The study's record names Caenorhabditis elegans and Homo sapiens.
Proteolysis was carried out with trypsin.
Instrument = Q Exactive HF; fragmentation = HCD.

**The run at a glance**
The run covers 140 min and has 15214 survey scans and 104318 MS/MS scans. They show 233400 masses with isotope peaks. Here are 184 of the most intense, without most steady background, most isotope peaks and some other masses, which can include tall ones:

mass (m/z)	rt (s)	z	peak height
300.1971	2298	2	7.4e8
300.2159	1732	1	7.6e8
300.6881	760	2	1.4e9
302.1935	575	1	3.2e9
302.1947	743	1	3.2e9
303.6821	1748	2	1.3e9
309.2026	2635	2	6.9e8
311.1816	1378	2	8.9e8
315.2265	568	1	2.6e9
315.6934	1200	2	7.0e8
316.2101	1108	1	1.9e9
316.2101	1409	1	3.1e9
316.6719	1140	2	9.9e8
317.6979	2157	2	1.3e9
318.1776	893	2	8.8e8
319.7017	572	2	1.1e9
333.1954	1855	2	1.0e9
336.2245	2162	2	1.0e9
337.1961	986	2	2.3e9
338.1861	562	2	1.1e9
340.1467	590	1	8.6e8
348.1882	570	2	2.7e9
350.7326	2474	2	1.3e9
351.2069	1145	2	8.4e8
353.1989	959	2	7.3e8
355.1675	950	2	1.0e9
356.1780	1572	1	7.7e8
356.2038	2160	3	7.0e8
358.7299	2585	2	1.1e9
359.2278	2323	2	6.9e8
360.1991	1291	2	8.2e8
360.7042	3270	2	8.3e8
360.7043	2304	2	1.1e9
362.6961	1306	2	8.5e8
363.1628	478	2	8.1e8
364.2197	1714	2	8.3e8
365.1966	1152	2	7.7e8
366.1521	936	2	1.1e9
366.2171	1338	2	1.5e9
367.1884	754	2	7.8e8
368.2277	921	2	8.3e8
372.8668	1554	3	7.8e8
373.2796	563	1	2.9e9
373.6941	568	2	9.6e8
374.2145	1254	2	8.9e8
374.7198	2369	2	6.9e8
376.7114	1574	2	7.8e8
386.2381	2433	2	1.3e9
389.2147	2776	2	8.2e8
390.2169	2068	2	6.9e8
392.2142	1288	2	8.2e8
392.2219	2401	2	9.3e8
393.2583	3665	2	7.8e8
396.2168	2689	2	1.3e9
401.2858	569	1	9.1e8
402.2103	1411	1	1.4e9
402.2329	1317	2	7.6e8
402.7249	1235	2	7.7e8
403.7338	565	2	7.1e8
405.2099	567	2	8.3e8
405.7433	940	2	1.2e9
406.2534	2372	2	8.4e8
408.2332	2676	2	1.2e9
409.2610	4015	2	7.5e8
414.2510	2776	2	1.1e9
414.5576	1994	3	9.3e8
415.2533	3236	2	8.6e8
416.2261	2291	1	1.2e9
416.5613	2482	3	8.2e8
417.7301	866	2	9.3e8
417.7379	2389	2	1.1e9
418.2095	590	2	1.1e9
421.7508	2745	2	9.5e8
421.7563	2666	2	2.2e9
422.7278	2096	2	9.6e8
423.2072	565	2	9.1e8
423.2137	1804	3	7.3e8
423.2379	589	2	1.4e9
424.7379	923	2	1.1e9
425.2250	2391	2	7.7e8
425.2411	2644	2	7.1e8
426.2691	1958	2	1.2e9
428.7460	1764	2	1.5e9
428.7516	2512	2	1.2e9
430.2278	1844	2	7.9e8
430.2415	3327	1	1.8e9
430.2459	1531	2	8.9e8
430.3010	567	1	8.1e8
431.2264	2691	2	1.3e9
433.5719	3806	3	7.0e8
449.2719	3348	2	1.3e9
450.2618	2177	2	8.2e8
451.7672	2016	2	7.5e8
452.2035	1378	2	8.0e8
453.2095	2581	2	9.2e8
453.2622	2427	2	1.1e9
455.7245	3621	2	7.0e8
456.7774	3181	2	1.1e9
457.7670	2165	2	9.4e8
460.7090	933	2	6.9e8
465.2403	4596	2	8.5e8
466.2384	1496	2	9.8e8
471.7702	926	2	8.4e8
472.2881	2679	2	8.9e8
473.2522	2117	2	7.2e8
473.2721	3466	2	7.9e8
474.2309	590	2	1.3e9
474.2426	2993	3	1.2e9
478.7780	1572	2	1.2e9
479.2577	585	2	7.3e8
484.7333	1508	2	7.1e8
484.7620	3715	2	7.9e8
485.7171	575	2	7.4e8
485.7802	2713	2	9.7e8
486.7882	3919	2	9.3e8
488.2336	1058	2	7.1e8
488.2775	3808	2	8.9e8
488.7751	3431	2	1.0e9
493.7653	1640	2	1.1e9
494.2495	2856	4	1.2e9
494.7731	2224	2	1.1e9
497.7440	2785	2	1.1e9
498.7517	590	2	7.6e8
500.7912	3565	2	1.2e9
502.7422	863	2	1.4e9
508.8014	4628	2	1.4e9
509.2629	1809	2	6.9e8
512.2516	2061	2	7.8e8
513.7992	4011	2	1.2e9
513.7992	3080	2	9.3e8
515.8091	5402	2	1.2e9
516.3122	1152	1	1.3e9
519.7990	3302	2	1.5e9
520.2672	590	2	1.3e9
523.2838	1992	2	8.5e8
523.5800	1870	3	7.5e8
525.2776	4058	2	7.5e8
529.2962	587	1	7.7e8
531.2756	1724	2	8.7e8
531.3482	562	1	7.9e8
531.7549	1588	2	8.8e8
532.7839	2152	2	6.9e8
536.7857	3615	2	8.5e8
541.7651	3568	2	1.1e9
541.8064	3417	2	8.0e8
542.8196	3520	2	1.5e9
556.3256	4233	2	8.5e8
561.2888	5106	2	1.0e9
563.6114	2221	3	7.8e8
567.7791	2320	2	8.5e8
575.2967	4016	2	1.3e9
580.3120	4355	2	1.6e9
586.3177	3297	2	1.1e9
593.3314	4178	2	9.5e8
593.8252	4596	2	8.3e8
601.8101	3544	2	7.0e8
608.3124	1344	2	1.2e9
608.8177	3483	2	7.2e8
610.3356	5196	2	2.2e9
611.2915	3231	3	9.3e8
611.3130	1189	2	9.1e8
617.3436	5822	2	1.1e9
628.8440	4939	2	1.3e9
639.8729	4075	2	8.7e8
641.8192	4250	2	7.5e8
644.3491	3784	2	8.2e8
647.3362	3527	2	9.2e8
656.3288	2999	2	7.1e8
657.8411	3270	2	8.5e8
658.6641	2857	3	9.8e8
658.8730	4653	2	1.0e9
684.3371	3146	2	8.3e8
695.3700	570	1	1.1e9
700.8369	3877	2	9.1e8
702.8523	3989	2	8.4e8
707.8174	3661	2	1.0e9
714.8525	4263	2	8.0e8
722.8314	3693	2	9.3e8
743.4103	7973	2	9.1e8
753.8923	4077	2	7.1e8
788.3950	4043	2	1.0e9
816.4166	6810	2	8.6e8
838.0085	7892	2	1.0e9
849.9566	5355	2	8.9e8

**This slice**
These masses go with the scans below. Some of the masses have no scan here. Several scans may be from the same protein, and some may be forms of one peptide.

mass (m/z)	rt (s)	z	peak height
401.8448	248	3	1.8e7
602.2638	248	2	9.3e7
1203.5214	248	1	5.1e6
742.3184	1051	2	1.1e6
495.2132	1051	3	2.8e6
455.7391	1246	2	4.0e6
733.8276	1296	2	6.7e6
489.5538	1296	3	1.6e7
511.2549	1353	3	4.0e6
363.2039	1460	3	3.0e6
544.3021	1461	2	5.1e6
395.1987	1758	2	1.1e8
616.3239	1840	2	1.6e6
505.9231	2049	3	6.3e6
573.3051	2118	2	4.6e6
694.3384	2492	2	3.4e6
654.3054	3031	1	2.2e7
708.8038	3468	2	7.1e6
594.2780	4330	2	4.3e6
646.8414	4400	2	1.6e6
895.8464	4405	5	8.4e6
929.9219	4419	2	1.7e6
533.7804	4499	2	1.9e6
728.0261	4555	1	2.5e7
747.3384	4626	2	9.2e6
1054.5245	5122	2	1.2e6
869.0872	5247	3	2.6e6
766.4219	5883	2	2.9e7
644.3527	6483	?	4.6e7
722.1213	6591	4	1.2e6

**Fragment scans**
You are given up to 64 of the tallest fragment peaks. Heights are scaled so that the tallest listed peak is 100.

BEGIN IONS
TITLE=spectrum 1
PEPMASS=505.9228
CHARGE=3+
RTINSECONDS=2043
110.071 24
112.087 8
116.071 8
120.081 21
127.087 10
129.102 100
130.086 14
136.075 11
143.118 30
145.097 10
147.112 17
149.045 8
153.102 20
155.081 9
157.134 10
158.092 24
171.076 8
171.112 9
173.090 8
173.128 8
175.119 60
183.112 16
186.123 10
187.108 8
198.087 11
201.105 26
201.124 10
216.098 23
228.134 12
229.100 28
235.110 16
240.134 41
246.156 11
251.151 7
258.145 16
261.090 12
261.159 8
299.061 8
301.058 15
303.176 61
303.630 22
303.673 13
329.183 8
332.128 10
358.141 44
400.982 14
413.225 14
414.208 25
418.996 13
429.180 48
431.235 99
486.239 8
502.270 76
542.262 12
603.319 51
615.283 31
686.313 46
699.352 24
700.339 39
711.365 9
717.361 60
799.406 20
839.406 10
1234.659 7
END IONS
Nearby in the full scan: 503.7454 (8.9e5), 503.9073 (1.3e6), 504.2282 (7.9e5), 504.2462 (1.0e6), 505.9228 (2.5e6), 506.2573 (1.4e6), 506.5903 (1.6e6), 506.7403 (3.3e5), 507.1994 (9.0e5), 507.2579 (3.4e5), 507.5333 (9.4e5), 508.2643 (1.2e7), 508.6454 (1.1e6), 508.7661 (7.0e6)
Explained peaks: 112.087 immonium R-NH3, 145.097 TA-CO internal, 155.081 TA-H2O internal, 158.092 y1-NH3, 173.090 TA internal, 175.119 y1, 198.087 NT-H2O internal, 201.105 PM-CO internal, 216.098 NT internal, 228.134 LN internal, 229.100 PM internal, 235.110 b4-NH3(2+), 240.134 b2-H2O, 246.156 y2, 258.145 b2, 261.090 ME internal, 303.176 y3, 329.183 LNT internal, 332.128 MEA internal, 358.141 EPM internal, 413.225 y4-H2O, 414.208 y4-NH3, 429.180 PMEA internal, 431.235 y4, 486.239 b4, 502.270 y5, 542.262 PMEAL internal, 603.319 y6, 615.283 b5, 686.313 b6, 699.352 y7-H2O, 700.339 y7-NH3, 717.361 y7, 799.406 b7
Possible identities:
#1 KEPMEALNTAQGAR (99%)
From: Transmembrane protein 65 (TMEM65, Q6PI78, Homo sapiens)

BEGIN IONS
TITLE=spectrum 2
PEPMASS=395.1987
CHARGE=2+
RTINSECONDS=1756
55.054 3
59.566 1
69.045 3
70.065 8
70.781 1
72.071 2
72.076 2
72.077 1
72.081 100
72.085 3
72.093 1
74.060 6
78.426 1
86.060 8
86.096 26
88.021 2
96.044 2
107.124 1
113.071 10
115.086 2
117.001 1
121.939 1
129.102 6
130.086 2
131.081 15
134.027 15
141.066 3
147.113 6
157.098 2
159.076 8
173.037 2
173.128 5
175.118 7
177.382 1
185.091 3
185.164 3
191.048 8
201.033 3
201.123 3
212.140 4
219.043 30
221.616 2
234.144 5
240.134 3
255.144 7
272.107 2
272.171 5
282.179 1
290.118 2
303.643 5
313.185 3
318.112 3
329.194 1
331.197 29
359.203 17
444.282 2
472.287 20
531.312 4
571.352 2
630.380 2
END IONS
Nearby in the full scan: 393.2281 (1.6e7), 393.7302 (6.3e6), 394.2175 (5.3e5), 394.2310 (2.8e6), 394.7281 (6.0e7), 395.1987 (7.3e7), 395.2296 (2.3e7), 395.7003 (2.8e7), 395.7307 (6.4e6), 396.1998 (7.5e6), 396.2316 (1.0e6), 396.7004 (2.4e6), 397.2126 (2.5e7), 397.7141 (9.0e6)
Explained peaks: 70.065 immonium P, 86.096 immonium L/I, 175.118 y1, 255.144 y2-NH3, 272.171 y2, 290.118 a3, 318.112 b3, 359.203 y3, 472.287 y4
Possible identities:
#1 (+42.01)-MGSLSPR (55%)
From: F-box associated domain-containing protein (fbxb-118, Q23182, Caenorhabditis elegans), if the peptide is right
Likely interfering peptide: GTVSLPSK (2+, m/z 394.73): 147.113 y1, 159.076 b2, 234.144 y2, 331.197 y3, 444.282 y4, 531.312 y5, 630.380 y6

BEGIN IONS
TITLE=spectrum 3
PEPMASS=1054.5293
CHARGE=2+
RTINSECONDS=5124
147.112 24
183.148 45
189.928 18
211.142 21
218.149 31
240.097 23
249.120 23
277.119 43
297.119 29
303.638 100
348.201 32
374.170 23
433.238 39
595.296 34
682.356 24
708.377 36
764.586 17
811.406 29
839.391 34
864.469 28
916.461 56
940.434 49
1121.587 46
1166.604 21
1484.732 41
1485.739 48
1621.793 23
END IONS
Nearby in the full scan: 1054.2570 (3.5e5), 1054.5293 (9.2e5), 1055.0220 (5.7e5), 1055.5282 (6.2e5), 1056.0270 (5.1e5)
Explained peaks: 147.112 y1, 183.148 PI-CO internal, 211.142 PI internal, 218.149 y2, 249.120 a2, 277.119 b2, 348.201 PIH internal, 374.170 b3, 433.238 y4, 811.406 y15(2+), 839.391 y8, 916.461 y17(2+), 940.434 y9, 1166.604 y11, 1484.732 y14, 1485.739 y14+i, 1621.793 y15
Possible identities:
#1 FEPIHGNFLLTGAYDNTAK (90%)
From: U4/U6 small nuclear ribonucleoprotein Prp4 (PRPF4, O43172, Homo sapiens)

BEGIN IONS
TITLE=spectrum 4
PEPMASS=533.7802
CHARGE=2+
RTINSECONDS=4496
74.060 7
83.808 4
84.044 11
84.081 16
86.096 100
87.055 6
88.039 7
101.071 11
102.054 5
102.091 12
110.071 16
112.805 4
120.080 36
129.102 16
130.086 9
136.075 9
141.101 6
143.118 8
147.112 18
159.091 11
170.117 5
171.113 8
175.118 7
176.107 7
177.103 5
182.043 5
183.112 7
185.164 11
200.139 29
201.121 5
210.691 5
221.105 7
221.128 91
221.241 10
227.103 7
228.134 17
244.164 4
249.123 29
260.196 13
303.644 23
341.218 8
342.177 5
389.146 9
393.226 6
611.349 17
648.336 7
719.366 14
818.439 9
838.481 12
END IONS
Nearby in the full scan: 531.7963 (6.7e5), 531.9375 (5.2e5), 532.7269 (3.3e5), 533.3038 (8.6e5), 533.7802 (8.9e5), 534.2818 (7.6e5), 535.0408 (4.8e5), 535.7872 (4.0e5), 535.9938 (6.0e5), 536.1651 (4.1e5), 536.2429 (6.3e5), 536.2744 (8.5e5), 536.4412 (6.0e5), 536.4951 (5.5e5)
Explained peaks: 74.060 a1, 84.081 immonium K-NH3, 86.096 immonium L/I, 88.039 immonium D, 120.080 immonium F, 129.102 y1-H2O, 130.086 y1-NH3, 143.118 VA-CO internal, 147.112 y1, 159.091 immonium W, 171.113 VA internal, 221.128 a2, 249.123 b2, 260.196 y2, 389.146 SWD internal, 648.336 y5, 719.366 y6, 818.439 y7
Possible identities:
#1 TFVASWDLK (99%)
From: Zinc finger protein 668 (ZNF668, Q96K58, Homo sapiens)

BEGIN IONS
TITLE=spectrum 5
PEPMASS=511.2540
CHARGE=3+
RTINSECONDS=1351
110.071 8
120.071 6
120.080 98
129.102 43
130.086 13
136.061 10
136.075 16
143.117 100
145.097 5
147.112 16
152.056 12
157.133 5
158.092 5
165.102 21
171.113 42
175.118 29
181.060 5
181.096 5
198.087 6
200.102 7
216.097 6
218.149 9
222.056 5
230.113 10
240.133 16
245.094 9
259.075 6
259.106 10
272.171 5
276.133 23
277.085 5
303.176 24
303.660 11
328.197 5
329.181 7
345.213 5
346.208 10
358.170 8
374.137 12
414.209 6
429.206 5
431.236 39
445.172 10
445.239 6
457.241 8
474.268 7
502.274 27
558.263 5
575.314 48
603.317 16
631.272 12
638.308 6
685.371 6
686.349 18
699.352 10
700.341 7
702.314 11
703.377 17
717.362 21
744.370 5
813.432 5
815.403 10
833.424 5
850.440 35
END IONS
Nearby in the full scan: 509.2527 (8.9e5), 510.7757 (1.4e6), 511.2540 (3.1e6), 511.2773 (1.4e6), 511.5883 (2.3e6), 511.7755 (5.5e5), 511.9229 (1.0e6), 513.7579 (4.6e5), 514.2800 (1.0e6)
Relative to scan 1, this peptide measures about 15.99 Da heavier. The peaks in common include scan 1's y1, y3, y4, y5, y6 and y7. Moved by the same mass: that scan's b5 to 631.272, b6 to 702.314, b7 to 815.403.
Explained peaks: 158.092 y1-NH3, 175.118 y1, 240.133 b2-H2O, 303.176 y3, 329.181 LNT internal, 358.170 TAQG internal, 374.137 EPM(+15.99) internal, 414.209 y4-NH3, 431.236 y4, 445.172 PM(+15.99)EA internal, 502.274 y5, 603.317 y6, 631.272 b5, 638.308 b6-CH4SO, 699.352 y7-H2O, 700.341 y7-NH3, 702.314 b6, 717.362 y7, 813.432 y8-NH3, 815.403 b7
Possible identities:
#1 KEPM(+15.99)EALNTAQGAR (99%)
From: Transmembrane protein 65 (TMEM65, Q6PI78, Homo sapiens)
Likely interfering peptide: AVFQTQQAK (2+, m/z 510.78): 147.112 y1, 171.113 b2, 218.149 y2, 346.208 y3, 474.268 y4, 575.314 y5, 850.440 y7

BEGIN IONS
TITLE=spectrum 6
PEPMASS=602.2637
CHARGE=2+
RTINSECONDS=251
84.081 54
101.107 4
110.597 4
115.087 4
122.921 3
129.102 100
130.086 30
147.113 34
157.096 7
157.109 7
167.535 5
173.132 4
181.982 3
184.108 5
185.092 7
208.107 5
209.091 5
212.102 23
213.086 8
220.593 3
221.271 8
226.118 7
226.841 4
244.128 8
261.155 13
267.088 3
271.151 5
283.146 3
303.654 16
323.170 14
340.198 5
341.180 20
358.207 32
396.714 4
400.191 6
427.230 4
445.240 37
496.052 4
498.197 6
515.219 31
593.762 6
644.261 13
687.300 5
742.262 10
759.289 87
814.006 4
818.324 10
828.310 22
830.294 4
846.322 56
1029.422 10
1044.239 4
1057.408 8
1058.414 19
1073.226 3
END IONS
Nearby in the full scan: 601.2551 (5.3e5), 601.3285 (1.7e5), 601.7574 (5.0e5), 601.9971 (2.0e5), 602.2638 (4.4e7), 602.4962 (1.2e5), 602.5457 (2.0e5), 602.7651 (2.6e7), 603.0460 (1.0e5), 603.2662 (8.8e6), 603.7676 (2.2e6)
Explained peaks: 84.081 immonium K-NH3, 101.107 immonium K, 129.102 y1-H2O, 130.086 y1-NH3, 147.113 y1, 157.096 SP-CO internal, 184.108 PN-CO internal, 185.092 SP internal, 212.102 PN internal, 244.128 y2-NH3, 261.155 y2, 271.151 b2, 340.198 y3-H2O, 341.180 y3-NH3, 358.207 y3, 400.191 b3, 427.230 y4-H2O, 445.240 y4, 498.197 b4-NH3, 515.219 b4, 644.261 b5, 742.262 b6-NH3, 759.289 b6, 818.324 a7, 828.310 b7-H2O, 846.322 b7, 1029.422 a9, 1057.408 b9
Possible identities:
#1 RNEDEDSPNK (99%)
From: Large ribosomal subunit protein eL31 (RPL31, P62899, Homo sapiens)

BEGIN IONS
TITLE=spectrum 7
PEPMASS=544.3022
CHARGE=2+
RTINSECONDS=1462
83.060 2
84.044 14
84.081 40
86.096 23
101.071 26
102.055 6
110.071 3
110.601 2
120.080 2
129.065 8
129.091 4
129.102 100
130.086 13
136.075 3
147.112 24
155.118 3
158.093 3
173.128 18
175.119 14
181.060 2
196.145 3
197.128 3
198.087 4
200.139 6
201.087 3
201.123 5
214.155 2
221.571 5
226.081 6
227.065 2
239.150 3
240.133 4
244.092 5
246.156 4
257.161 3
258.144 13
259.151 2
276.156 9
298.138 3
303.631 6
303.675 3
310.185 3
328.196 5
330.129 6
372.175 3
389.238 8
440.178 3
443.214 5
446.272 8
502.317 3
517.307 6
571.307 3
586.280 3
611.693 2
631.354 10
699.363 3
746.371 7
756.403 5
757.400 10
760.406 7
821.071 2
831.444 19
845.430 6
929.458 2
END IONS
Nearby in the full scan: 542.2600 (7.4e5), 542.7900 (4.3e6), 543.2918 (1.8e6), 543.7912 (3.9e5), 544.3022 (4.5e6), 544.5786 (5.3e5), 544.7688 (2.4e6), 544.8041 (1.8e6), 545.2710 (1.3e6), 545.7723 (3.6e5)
Explained peaks: 84.044 immonium E-H2O, 84.081 immonium K-NH3, 86.096 immonium L/I, 101.071 a2, 102.055 immonium E, 129.065 b2, 129.102 y1-H2O, 130.086 y1-NH3, 147.112 y1, 239.150 b3-H2O, 240.133 b3-NH3, 257.161 b3, 258.144 y2-H2O, 276.156 y2, 310.185 b4-H2O, 328.196 b4, 330.129 AEE internal, 372.175 EEI internal, 389.238 y3, 443.214 AEEI internal, 502.317 y4, 586.280 b6, 699.363 b7, 760.406 y6, 831.444 y7
Possible identities:
#1 GAKAEEILEK (99%)
From: Large ribosomal subunit protein uL5 (RPL11, P62913, Homo sapiens)
Likely interfering peptide: QDVDNASLAR (2+, m/z 544.77): 175.119 y1, 244.092 b2, 246.156 y2, 446.272 y4, 517.307 y5, 631.354 y6, 746.371 y7

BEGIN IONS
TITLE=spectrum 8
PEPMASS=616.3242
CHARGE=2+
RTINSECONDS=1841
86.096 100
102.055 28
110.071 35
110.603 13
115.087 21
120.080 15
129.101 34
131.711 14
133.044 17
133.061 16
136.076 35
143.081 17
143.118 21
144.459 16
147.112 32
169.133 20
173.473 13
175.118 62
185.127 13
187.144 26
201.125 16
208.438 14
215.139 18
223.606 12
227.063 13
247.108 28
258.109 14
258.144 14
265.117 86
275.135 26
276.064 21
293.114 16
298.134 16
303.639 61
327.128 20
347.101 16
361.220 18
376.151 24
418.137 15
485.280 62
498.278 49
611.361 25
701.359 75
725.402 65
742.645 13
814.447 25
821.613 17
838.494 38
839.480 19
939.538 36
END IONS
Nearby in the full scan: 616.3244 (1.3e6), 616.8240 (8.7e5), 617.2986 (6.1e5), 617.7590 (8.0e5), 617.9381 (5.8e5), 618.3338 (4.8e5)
Explained peaks: 86.096 immonium L/I, 102.055 a1, 110.071 immonium H, 136.076 immonium Y, 175.118 y1, 187.144 TI-CO internal, 215.139 TI internal, 265.117 a2, 293.114 b2, 361.220 y2, 376.151 b3-H2O, 498.278 y3, 611.361 y4, 725.402 y5, 838.494 y6, 939.538 y7
Possible identities:
#1 EYTINIHK(+58.01)R (75%)
From: Large ribosomal subunit protein eL31 (RPL31, P62899, Homo sapiens), if the peptide is right

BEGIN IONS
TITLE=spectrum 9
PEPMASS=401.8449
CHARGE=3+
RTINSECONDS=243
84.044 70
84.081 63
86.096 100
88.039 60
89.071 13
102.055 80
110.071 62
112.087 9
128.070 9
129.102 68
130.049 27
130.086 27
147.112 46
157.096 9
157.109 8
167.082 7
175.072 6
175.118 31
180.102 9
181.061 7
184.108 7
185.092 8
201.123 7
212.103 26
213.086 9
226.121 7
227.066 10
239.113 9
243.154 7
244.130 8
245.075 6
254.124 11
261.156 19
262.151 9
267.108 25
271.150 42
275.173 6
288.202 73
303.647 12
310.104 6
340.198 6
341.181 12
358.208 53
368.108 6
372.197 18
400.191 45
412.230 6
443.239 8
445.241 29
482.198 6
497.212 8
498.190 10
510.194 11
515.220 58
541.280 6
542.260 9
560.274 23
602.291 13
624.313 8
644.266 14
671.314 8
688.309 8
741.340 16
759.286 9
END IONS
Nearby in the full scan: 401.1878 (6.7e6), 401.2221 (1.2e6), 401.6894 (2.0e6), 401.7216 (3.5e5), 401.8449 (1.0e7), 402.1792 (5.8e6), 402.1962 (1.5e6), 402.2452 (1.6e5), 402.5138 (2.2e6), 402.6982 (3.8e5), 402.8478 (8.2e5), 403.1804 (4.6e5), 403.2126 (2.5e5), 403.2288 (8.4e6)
Same neutral mass as scan 6, at another charge and at about the same time. Recurring here: that scan's b3, b4, b5, b6, y1, y2, y3 and y4.
Explained peaks: 84.044 immonium E-H2O, 84.081 immonium K-NH3, 88.039 immonium D, 102.055 immonium E, 112.087 immonium R-NH3, 129.102 y1-H2O, 130.086 y1-NH3, 147.112 y1, 243.154 a2, 244.130 y2-NH3, 254.124 b2-NH3, 261.156 y2, 271.150 b2, 340.198 y3-H2O, 341.181 y3-NH3, 358.208 y3, 372.197 a3, 400.191 b3, 445.241 y4, 497.212 b4-H2O, 498.190 b4-NH3, 515.220 b4, 542.260 y5-H2O, 560.274 y5, 644.266 b5, 759.286 b6
Possible identities:
#1 RNEDEDSPNK (99%)
From: Large ribosomal subunit protein eL31 (RPL31, P62899, Homo sapiens)

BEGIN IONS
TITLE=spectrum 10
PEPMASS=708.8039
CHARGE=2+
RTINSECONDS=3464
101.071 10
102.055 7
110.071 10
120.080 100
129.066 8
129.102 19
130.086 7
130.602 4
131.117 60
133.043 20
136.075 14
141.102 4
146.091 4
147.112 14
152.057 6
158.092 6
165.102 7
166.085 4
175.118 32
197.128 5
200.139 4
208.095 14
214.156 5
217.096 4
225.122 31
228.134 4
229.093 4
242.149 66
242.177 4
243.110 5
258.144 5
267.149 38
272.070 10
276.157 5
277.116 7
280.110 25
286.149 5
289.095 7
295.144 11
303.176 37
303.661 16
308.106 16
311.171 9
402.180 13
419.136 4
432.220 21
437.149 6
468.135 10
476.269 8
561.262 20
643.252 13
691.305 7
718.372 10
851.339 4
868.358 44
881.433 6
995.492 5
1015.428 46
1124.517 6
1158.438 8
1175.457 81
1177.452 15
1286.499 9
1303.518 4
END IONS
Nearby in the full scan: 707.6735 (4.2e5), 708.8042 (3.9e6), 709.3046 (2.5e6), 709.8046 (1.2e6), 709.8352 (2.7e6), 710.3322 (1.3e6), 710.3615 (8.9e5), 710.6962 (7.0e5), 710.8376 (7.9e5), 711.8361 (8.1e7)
Explained peaks: 101.071 immonium Q, 102.055 immonium E, 120.080 immonium F, 133.043 immonium C(cam), 158.092 y1-NH3, 175.118 y1, 214.156 a2, 225.122 b2-NH3, 242.149 b2, 277.116 FE internal, 280.110 C(+57.02)F-CO internal, 286.149 y2-NH3, 289.095 QC(+57.02) internal, 303.176 y2, 308.106 C(+57.02)F internal, 402.180 b3, 419.136 C(+57.02)FE-H2O internal, 432.220 y3, 437.149 C(+57.02)FE internal, 468.135 C(+57.02)FC(+57.02) internal, 561.262 y4, 643.252 y9-H2O(2+), 691.305 y5-NH3, 851.339 y6-NH3, 868.358 y6, 1015.428 y7, 1158.438 y8-NH3, 1175.457 y8, 1286.499 y9-NH3, 1303.518 y9
Possible identities:
#1 IQC(+57.02)FC(+57.02)FEEQR (99%)
From: Cytochrome c oxidase assembly protein COX11, mitochondrial (COX11, Q9Y6N1, Homo sapiens)

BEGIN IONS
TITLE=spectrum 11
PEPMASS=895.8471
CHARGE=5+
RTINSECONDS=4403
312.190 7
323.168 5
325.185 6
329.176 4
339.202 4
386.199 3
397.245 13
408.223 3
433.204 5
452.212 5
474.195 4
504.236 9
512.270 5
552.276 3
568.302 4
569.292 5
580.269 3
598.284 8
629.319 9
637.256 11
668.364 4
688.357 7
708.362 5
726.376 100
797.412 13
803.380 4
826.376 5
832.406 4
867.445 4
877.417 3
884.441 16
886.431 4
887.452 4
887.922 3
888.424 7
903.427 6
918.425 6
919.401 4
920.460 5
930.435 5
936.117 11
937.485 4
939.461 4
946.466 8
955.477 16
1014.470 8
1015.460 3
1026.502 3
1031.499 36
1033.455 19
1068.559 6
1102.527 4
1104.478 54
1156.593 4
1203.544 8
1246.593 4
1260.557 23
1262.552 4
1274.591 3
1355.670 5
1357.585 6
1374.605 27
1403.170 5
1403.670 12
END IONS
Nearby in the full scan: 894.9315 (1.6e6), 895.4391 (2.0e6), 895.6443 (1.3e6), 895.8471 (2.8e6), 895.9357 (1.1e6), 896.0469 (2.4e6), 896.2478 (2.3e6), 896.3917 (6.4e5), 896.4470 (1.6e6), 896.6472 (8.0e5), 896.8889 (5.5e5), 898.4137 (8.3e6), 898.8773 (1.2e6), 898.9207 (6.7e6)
Explained peaks: 397.245 b4, 512.270 b5, 884.441 b8, 1031.499 y17(2+), 1246.593 a11, 1274.591 b11
Possible identities:
#1 VPSIDVLC(+57.02)NEFHTPHDAAFFLSRPMYAHHISSKYDELK picked at isotope +3 (55%)
From: THO complex subunit 2 (THOC2, Q8NI27, Homo sapiens), if the peptide is right

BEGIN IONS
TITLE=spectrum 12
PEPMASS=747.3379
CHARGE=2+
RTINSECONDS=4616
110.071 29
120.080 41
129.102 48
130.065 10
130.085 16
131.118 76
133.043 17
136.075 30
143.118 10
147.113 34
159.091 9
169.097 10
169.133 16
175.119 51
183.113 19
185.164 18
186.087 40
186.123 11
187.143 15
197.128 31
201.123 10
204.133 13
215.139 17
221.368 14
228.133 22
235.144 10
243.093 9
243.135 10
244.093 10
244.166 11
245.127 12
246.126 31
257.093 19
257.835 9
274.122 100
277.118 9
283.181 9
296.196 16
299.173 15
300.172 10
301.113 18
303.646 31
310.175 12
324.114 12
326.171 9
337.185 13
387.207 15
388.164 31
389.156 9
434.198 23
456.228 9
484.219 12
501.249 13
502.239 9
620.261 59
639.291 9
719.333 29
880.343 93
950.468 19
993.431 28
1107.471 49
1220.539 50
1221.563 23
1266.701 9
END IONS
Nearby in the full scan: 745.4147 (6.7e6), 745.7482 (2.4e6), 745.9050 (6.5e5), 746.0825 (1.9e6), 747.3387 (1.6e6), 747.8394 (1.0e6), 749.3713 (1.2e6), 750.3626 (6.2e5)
Explained peaks: none made
Possible identities: not identified

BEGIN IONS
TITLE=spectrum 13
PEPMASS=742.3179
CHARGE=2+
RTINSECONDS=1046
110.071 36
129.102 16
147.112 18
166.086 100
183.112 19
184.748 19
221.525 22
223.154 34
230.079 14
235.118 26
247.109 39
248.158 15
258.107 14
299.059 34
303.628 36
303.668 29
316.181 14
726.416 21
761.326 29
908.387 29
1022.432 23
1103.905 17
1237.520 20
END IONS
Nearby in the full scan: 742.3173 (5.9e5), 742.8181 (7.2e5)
Explained peaks: 110.071 immonium H, 129.102 y1-H2O, 147.112 y1, 183.112 b2-CH4SO, 247.109 b2, 248.158 y2, 761.326 y6, 908.387 y7, 1022.432 y8, 1237.520 y10
Possible identities:
#1 VM(+15.99)SQNFTN(+0.98)C(+57.02)HTK (90%)
From: Ras GTPase-activating protein-binding protein 1 (G3BP1, Q13283, Homo sapiens)

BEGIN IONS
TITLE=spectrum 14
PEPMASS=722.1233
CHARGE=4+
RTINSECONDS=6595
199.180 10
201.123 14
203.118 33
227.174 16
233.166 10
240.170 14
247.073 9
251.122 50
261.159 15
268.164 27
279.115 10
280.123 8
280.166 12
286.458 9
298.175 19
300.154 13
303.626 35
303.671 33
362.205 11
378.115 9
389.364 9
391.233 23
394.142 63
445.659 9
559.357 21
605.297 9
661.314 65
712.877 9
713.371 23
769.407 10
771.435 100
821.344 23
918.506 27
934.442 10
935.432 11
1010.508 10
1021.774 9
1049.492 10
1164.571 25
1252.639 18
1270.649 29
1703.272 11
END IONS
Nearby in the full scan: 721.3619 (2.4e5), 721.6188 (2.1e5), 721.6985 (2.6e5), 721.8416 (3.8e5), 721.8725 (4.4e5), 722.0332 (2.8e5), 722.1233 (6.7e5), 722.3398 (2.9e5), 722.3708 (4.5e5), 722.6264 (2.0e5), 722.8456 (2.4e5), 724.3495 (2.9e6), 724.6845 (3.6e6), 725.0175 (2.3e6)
Explained peaks: none made
Possible identities: no confident match

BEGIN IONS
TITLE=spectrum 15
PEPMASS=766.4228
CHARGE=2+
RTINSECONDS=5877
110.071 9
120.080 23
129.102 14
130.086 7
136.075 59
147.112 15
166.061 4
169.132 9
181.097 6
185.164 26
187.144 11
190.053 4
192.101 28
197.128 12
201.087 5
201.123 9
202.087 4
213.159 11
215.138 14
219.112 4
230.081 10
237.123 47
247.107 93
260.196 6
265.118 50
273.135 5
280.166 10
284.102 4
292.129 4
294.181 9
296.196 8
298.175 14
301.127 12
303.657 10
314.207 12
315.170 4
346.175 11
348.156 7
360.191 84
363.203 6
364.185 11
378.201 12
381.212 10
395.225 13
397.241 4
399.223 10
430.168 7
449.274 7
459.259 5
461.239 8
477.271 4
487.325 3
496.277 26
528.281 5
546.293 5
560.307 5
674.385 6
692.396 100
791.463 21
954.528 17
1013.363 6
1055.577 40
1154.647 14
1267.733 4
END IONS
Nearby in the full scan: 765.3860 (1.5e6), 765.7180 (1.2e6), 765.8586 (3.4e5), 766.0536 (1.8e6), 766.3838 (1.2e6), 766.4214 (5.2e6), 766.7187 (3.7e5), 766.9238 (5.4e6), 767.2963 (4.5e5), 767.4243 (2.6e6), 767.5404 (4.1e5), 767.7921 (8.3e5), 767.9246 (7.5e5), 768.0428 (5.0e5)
Explained peaks: 120.080 immonium F, 129.102 y1-H2O, 130.086 y1-NH3, 136.075 immonium Y, 147.112 y1, 169.132 VP-CO internal, 185.164 LV-CO internal, 187.144 TL-CO internal, 197.128 VP internal, 201.123 VT internal, 213.159 LV internal, 215.138 TL internal, 237.123 a2, 247.107 b2-H2O, 265.118 b2, 280.166 PVT-H2O internal, 294.181 y2, 296.196 VPV internal, 298.175 PVT internal, 314.207 TLV internal, 346.175 VTY-H2O internal, 360.191 b3-H2O, 364.185 VTY internal, 378.201 b3, 395.225 y3, 397.241 VPVT internal, 399.223 PVTT internal, 449.274 a4, 459.259 b4-H2O, 461.239 TYVP internal, 477.271 b4, 496.277 y4, 546.293 PVTTF internal, 560.307 b5-H2O, 674.385 y6-H2O, 692.396 y6, 791.463 y7, 954.528 y8, 1055.577 y9, 1154.647 y10, 1267.733 y11
Possible identities:
#1 YTLVTYVPVTTFK (99%)
From: Large ribosomal subunit protein eL31 (RPL31, P62899, Homo sapiens)

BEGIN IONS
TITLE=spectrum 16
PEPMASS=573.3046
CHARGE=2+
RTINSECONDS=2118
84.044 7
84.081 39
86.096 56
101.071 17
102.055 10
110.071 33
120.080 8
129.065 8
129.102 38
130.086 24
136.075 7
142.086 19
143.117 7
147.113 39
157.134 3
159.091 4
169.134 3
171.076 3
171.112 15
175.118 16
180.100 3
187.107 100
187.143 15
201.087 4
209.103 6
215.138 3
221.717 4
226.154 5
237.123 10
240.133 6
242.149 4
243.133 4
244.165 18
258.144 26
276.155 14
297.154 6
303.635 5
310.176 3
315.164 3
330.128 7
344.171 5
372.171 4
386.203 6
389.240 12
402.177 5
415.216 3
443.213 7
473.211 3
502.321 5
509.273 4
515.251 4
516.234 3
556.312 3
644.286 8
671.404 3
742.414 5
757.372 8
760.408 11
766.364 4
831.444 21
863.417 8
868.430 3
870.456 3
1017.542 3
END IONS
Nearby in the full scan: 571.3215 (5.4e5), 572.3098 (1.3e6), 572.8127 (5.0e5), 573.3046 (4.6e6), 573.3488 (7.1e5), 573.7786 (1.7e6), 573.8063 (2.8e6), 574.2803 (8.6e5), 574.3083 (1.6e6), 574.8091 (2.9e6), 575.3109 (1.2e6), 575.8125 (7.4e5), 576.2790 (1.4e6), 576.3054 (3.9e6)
Compared with scan 7, this peptide measures about 58.00 Da heavier. Shared peaks include scan 7's b2, y1, y2, y3, y4, y6 and y7. Shifted by that mass: scan 7's b3 to 315.164, b4 to 386.203, b6 to 644.286, b7 to 757.372.
Explained peaks: 84.044 immonium E-H2O, 84.081 immonium K-NH3, 86.096 immonium L/I, 101.071 a2, 102.055 immonium E, 129.065 b2, 129.102 y1-H2O, 130.086 y1-NH3, 147.113 y1, 258.144 y2-H2O, 276.155 y2, 297.154 b3-H2O, 315.164 b3, 330.128 AEE internal, 386.203 b4, 389.240 y3, 443.213 AEEI internal, 502.321 y4, 509.273 y8(2+), 515.251 b5, 644.286 b6, 757.372 b7, 760.408 y6, 831.444 y7, 870.456 b8, 1017.542 y8
Possible identities:
#1 GAK(+58.01)AEEILEK (75%)
From: Large ribosomal subunit protein uL5 (RPL11, P62913, Homo sapiens), if the peptide is right

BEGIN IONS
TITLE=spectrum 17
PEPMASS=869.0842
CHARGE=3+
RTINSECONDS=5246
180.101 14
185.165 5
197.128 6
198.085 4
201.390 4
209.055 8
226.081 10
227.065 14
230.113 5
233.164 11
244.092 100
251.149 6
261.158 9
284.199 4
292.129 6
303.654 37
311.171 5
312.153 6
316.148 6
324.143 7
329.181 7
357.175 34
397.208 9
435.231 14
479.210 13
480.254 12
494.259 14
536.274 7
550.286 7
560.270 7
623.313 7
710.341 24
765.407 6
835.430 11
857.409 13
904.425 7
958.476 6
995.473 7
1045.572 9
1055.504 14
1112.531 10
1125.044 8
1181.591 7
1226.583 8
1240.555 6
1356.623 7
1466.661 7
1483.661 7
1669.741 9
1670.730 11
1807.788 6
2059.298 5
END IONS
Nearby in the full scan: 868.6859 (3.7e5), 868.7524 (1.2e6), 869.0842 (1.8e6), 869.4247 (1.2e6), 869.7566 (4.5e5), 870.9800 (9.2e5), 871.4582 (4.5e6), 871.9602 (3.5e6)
Explained peaks: 226.081 b2-H2O, 227.065 b2-NH3, 230.113 TQ internal, 244.092 b2, 251.149 LH internal, 303.654 y5-NH3(2+), 312.153 y5(2+), 324.143 HW internal, 329.181 a3, 357.175 b3, 435.231 y3, 480.254 TQLH internal, 536.274 y4, 623.313 y5, 710.341 y6, 857.409 y7, 958.476 y8, 1055.504 y9, 1112.531 y10, 1125.044 b20-H2O(2+), 1226.583 y11, 1466.661 y13-NH3, 1483.661 y13, 1669.741 y14
Possible identities:
#1 DQLVTQLHWQENGPTFSSTPYR picked at isotope +1 (70%)
#2 DQLVTQLHWQEN(+0.98)GPTFSSTPYR (10%)
#3 DQLVTQLHWQ(+0.98)ENGPTFSSTPYR (5%)
From: Guanine nucleotide-exchange factor SEC12 (PREB, Q9HCU5, Homo sapiens)

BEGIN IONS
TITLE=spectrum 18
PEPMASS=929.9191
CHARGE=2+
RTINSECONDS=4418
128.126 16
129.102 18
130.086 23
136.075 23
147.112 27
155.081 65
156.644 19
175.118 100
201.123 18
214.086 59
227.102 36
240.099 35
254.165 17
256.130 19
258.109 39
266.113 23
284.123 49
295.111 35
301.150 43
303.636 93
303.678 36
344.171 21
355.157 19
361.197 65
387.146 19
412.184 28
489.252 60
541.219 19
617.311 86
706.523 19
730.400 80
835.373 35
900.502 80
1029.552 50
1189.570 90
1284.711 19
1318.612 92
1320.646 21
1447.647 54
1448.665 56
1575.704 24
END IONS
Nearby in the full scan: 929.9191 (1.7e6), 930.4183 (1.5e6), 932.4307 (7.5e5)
Explained peaks: 155.081 b2, 175.118 y1, 227.102 PE internal, 240.099 EQ-H2O internal, 256.130 a3, 258.109 EQ internal, 266.113 b3-H2O, 284.123 b3, 344.171 y2-NH3, 355.157 PEQ internal, 361.197 y2, 387.146 EQE internal, 412.184 b4, 489.252 y3, 541.219 b5, 617.311 y4, 730.400 y5, 900.502 y7, 1029.552 y8, 1189.570 y9, 1318.612 y10, 1447.647 y11, 1575.704 y12
Possible identities:
#1 GPEQEEC(+57.02)EGLLQQWR (99%)
From: Protein angel homolog 1 (ANGEL1, Q9UNK9, Homo sapiens)

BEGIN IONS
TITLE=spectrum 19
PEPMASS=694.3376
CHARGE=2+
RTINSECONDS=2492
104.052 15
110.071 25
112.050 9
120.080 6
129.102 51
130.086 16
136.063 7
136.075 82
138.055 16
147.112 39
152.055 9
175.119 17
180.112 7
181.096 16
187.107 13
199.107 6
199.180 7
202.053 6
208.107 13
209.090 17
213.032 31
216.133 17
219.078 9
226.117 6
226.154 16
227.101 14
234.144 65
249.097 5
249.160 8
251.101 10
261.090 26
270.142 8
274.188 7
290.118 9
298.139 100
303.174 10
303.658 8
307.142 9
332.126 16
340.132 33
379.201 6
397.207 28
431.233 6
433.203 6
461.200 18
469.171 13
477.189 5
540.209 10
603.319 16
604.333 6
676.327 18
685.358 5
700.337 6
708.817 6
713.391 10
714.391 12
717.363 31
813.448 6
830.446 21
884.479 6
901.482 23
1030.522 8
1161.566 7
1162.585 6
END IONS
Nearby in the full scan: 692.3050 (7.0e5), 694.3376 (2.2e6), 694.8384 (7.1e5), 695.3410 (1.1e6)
Against scan 1, this peptide measures about 128.09 Da lighter. Recurring here: that scan's y1, y3, y4, y6 and y7.
Explained peaks: 104.052 immonium M, 175.119 y1, 199.107 a2, 209.090 b2-H2O, 227.101 b2, 303.174 y3, 332.126 MEA internal, 340.132 b3-H2O, 431.233 y4, 469.171 b4-H2O, 540.209 b5-H2O, 603.319 y6, 700.337 y7-NH3, 717.363 y7, 830.446 y8, 901.482 y9, 1030.522 y10, 1161.566 y11
Possible identities:
#1 EPMEALNTAQGAR (90%)
From: Transmembrane protein 65 (TMEM65, Q6PI78, Homo sapiens)

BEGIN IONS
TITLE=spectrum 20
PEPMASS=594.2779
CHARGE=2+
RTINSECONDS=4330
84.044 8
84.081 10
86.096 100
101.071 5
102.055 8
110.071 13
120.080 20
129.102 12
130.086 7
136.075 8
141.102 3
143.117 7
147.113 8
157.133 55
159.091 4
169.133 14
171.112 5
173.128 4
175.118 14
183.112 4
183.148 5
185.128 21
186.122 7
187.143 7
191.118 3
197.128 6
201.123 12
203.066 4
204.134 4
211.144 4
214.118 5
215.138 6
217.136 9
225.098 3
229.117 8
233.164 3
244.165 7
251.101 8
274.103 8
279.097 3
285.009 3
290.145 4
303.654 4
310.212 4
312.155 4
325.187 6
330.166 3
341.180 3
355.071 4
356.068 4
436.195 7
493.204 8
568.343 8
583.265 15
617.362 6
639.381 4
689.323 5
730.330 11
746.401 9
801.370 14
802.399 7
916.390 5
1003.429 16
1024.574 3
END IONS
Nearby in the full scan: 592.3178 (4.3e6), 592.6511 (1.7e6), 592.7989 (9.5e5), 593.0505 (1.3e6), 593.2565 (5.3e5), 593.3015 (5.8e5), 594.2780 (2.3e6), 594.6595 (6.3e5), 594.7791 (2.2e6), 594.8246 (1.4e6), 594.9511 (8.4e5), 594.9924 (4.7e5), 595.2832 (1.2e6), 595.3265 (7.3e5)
Explained peaks: 86.096 immonium L/I, 120.080 immonium F, 157.133 a2, 173.128 LS-CO internal, 175.118 y1, 183.112 LS-H2O internal, 185.128 b2, 201.123 LS internal, 203.066 SD internal, 244.165 a3, 274.103 SDA internal, 436.195 y3, 583.265 y4, 730.330 y5, 801.370 y6, 916.390 y7, 1003.429 y8
Possible identities:
#1 ALSDAFFTC(+57.02)R (99%)
From: Protein angel homolog 1 (ANGEL1, Q9UNK9, Homo sapiens)

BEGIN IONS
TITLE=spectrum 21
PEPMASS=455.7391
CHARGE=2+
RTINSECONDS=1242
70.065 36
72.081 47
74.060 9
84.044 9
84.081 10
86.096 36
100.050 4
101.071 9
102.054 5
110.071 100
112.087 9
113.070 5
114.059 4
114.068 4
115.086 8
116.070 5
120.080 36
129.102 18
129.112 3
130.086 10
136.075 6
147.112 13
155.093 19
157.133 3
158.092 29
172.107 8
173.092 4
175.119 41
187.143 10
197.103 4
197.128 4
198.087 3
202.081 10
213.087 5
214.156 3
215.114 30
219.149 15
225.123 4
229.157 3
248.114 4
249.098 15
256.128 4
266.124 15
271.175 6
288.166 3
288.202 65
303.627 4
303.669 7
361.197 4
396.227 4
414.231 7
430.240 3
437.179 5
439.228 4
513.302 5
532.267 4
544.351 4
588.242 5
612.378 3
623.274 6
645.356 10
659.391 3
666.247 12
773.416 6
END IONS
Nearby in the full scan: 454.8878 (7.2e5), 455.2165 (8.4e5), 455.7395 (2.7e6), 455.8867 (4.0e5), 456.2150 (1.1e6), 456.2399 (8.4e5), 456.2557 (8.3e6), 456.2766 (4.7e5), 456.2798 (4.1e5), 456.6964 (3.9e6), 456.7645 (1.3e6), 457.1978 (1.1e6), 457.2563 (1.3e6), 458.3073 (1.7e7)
Explained peaks: 84.044 immonium E-H2O, 86.096 immonium L/I, 101.071 immonium Q, 102.054 immonium E, 110.071 immonium H, 112.087 immonium R-NH3, 129.112 immonium R, 158.092 y1-NH3, 175.119 y1, 248.114 b2-H2O, 249.098 b2-NH3, 266.124 b2, 271.175 y2-NH3, 288.202 y2, 303.627 b5-NH3(2+), 361.197 b3-H2O, 532.267 y4, 623.274 b5, 645.356 y5, 773.416 y6
Possible identities:
#1 HQLEDLR (99%)
From: RNA-binding protein 12B (RBM12B, Q8IXT5, Homo sapiens)

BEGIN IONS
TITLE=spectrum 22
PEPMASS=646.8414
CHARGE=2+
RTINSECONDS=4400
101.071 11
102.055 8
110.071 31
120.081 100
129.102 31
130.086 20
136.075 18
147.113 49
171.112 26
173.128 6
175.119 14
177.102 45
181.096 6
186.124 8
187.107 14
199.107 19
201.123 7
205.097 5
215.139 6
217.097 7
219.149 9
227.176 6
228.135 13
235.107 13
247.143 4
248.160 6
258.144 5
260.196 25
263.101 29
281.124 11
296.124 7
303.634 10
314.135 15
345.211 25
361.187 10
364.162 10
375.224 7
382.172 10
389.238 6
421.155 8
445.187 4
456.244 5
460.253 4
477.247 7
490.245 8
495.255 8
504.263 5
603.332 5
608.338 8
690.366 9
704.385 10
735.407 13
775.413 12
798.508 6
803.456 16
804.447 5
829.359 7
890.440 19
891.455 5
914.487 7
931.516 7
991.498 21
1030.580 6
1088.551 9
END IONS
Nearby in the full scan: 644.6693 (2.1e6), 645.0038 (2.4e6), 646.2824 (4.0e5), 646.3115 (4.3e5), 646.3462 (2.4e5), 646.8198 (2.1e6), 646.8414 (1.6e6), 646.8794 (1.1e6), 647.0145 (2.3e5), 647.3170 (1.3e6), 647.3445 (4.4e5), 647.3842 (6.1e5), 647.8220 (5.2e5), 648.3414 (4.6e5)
Explained peaks: 101.071 immonium Q, 102.055 immonium E, 120.081 immonium F, 129.102 y1-H2O, 130.086 y1-NH3, 147.113 y1, 235.107 a2, 258.144 y2-H2O, 263.101 b2, 389.238 y3, 456.244 DVQL internal, 504.263 y4, 690.366 y5, 803.456 y6, 914.487 y7-NH3, 931.516 y7, 1030.580 y8
Possible identities:
#1 FDVQLK(+58.01)DLEK (75%)
From: Small ribosomal subunit protein uS8 (RPS15A, P62244, Homo sapiens), if the peptide is right

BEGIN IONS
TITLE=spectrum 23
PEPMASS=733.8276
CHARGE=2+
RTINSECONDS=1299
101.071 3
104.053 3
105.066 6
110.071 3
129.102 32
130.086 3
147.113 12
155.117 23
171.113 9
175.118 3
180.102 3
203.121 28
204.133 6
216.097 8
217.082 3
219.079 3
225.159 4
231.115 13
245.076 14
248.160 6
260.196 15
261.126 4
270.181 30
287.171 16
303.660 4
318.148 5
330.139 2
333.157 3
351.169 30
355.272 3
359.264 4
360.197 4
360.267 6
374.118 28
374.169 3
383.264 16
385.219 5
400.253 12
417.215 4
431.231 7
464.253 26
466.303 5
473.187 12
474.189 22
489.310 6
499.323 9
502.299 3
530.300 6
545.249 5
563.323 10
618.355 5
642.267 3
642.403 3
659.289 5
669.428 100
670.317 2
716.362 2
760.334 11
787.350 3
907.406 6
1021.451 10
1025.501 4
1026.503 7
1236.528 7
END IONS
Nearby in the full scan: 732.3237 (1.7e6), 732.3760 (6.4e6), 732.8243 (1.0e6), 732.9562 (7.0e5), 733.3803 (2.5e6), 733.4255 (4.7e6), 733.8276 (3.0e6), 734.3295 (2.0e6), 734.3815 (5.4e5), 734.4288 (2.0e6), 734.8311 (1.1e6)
Explained peaks: 101.071 immonium Q, 104.053 immonium M, 110.071 immonium H, 129.102 y1-H2O, 130.086 y1-NH3, 147.113 y1, 203.121 a2, 231.115 b2, 248.160 y2, 318.148 b3, 385.219 y3, 545.249 y4, 642.267 y5-NH3, 659.289 y5, 760.334 y6, 907.406 y7, 1021.451 y8
Possible identities:
#1 VMSQNFTNC(+57.02)HTK (99%)
From: Ras GTPase-activating protein-binding protein 1 (G3BP1, Q13283, Homo sapiens)

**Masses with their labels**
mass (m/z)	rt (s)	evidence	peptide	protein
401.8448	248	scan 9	RNEDEDSPNK	RPL31
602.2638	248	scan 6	RNEDEDSPNK	RPL31
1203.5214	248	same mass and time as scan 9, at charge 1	RNEDEDSPNK	RPL31
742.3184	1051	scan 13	VM(+15.99)SQNFTN(+0.98)C(+57.02)HTK	G3BP1
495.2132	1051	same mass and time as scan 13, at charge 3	VM(+15.99)SQNFTN(+0.98)C(+57.02)HTK	G3BP1
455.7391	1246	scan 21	HQLEDLR	RBM12B
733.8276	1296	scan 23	VMSQNFTNC(+57.02)HTK	G3BP1
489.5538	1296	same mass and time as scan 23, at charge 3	VMSQNFTNC(+57.02)HTK	G3BP1
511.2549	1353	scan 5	KEPM(+15.99)EALNTAQGAR	TMEM65
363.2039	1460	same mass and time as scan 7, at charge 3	GAKAEEILEK	RPL11
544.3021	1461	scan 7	GAKAEEILEK	RPL11
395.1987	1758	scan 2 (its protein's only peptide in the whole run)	(+42.01)-MGSLSPR (uncertain)	fbxb-118, if the peptide is right (rests on one peptide)
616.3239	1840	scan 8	EYTINIHK(+58.01)R (uncertain)	RPL31, if the peptide is right
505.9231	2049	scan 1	KEPMEALNTAQGAR	TMEM65
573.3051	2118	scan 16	GAK(+58.01)AEEILEK (uncertain)	RPL11, if the peptide is right
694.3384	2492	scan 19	EPMEALNTAQGAR	TMEM65
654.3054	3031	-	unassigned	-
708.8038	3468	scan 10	IQC(+57.02)FC(+57.02)FEEQR	COX11
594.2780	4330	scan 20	ALSDAFFTC(+57.02)R	ANGEL1
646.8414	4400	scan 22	FDVQLK(+58.01)DLEK (uncertain)	RPS15A, if the peptide is right
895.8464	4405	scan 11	VPSIDVLC(+57.02)NEFHTPHDAAFFLSRPMYAHHISSKYDELK picked at isotope +3 (uncertain)	THOC2, if the peptide is right
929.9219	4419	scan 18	GPEQEEC(+57.02)EGLLQQWR	ANGEL1
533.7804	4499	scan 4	TFVASWDLK	ZNF668
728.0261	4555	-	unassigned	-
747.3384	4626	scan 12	unassigned	-
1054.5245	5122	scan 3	FEPIHGNFLLTGAYDNTAK	PRPF4
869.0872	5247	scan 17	DQLVTQLHWQENGPTFSSTPYR picked at isotope +1 (modification uncertain)	PREB
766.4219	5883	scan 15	YTLVTYVPVTTFK	RPL31
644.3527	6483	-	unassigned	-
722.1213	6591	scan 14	unassigned	-

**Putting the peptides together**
- Scans 1, 5 and 19: 2 peptides of Transmembrane protein 65 (TMEM65, Q6PI78, Homo sapiens). These scans cover residues 60-73 of its 240 residues.
- Scans 6, 9 and 15: 2 peptides of Large ribosomal subunit protein eL31 (RPL31, P62899, Homo sapiens). These scans cover residues 92-101 and 103-115 of its 125 residues. Scan 8 may belong here too.
- Scans 18 and 20: 2 peptides of Protein angel homolog 1 (ANGEL1, Q9UNK9, Homo sapiens). These scans cover residues 19-28 and 51-65 of its 670 residues.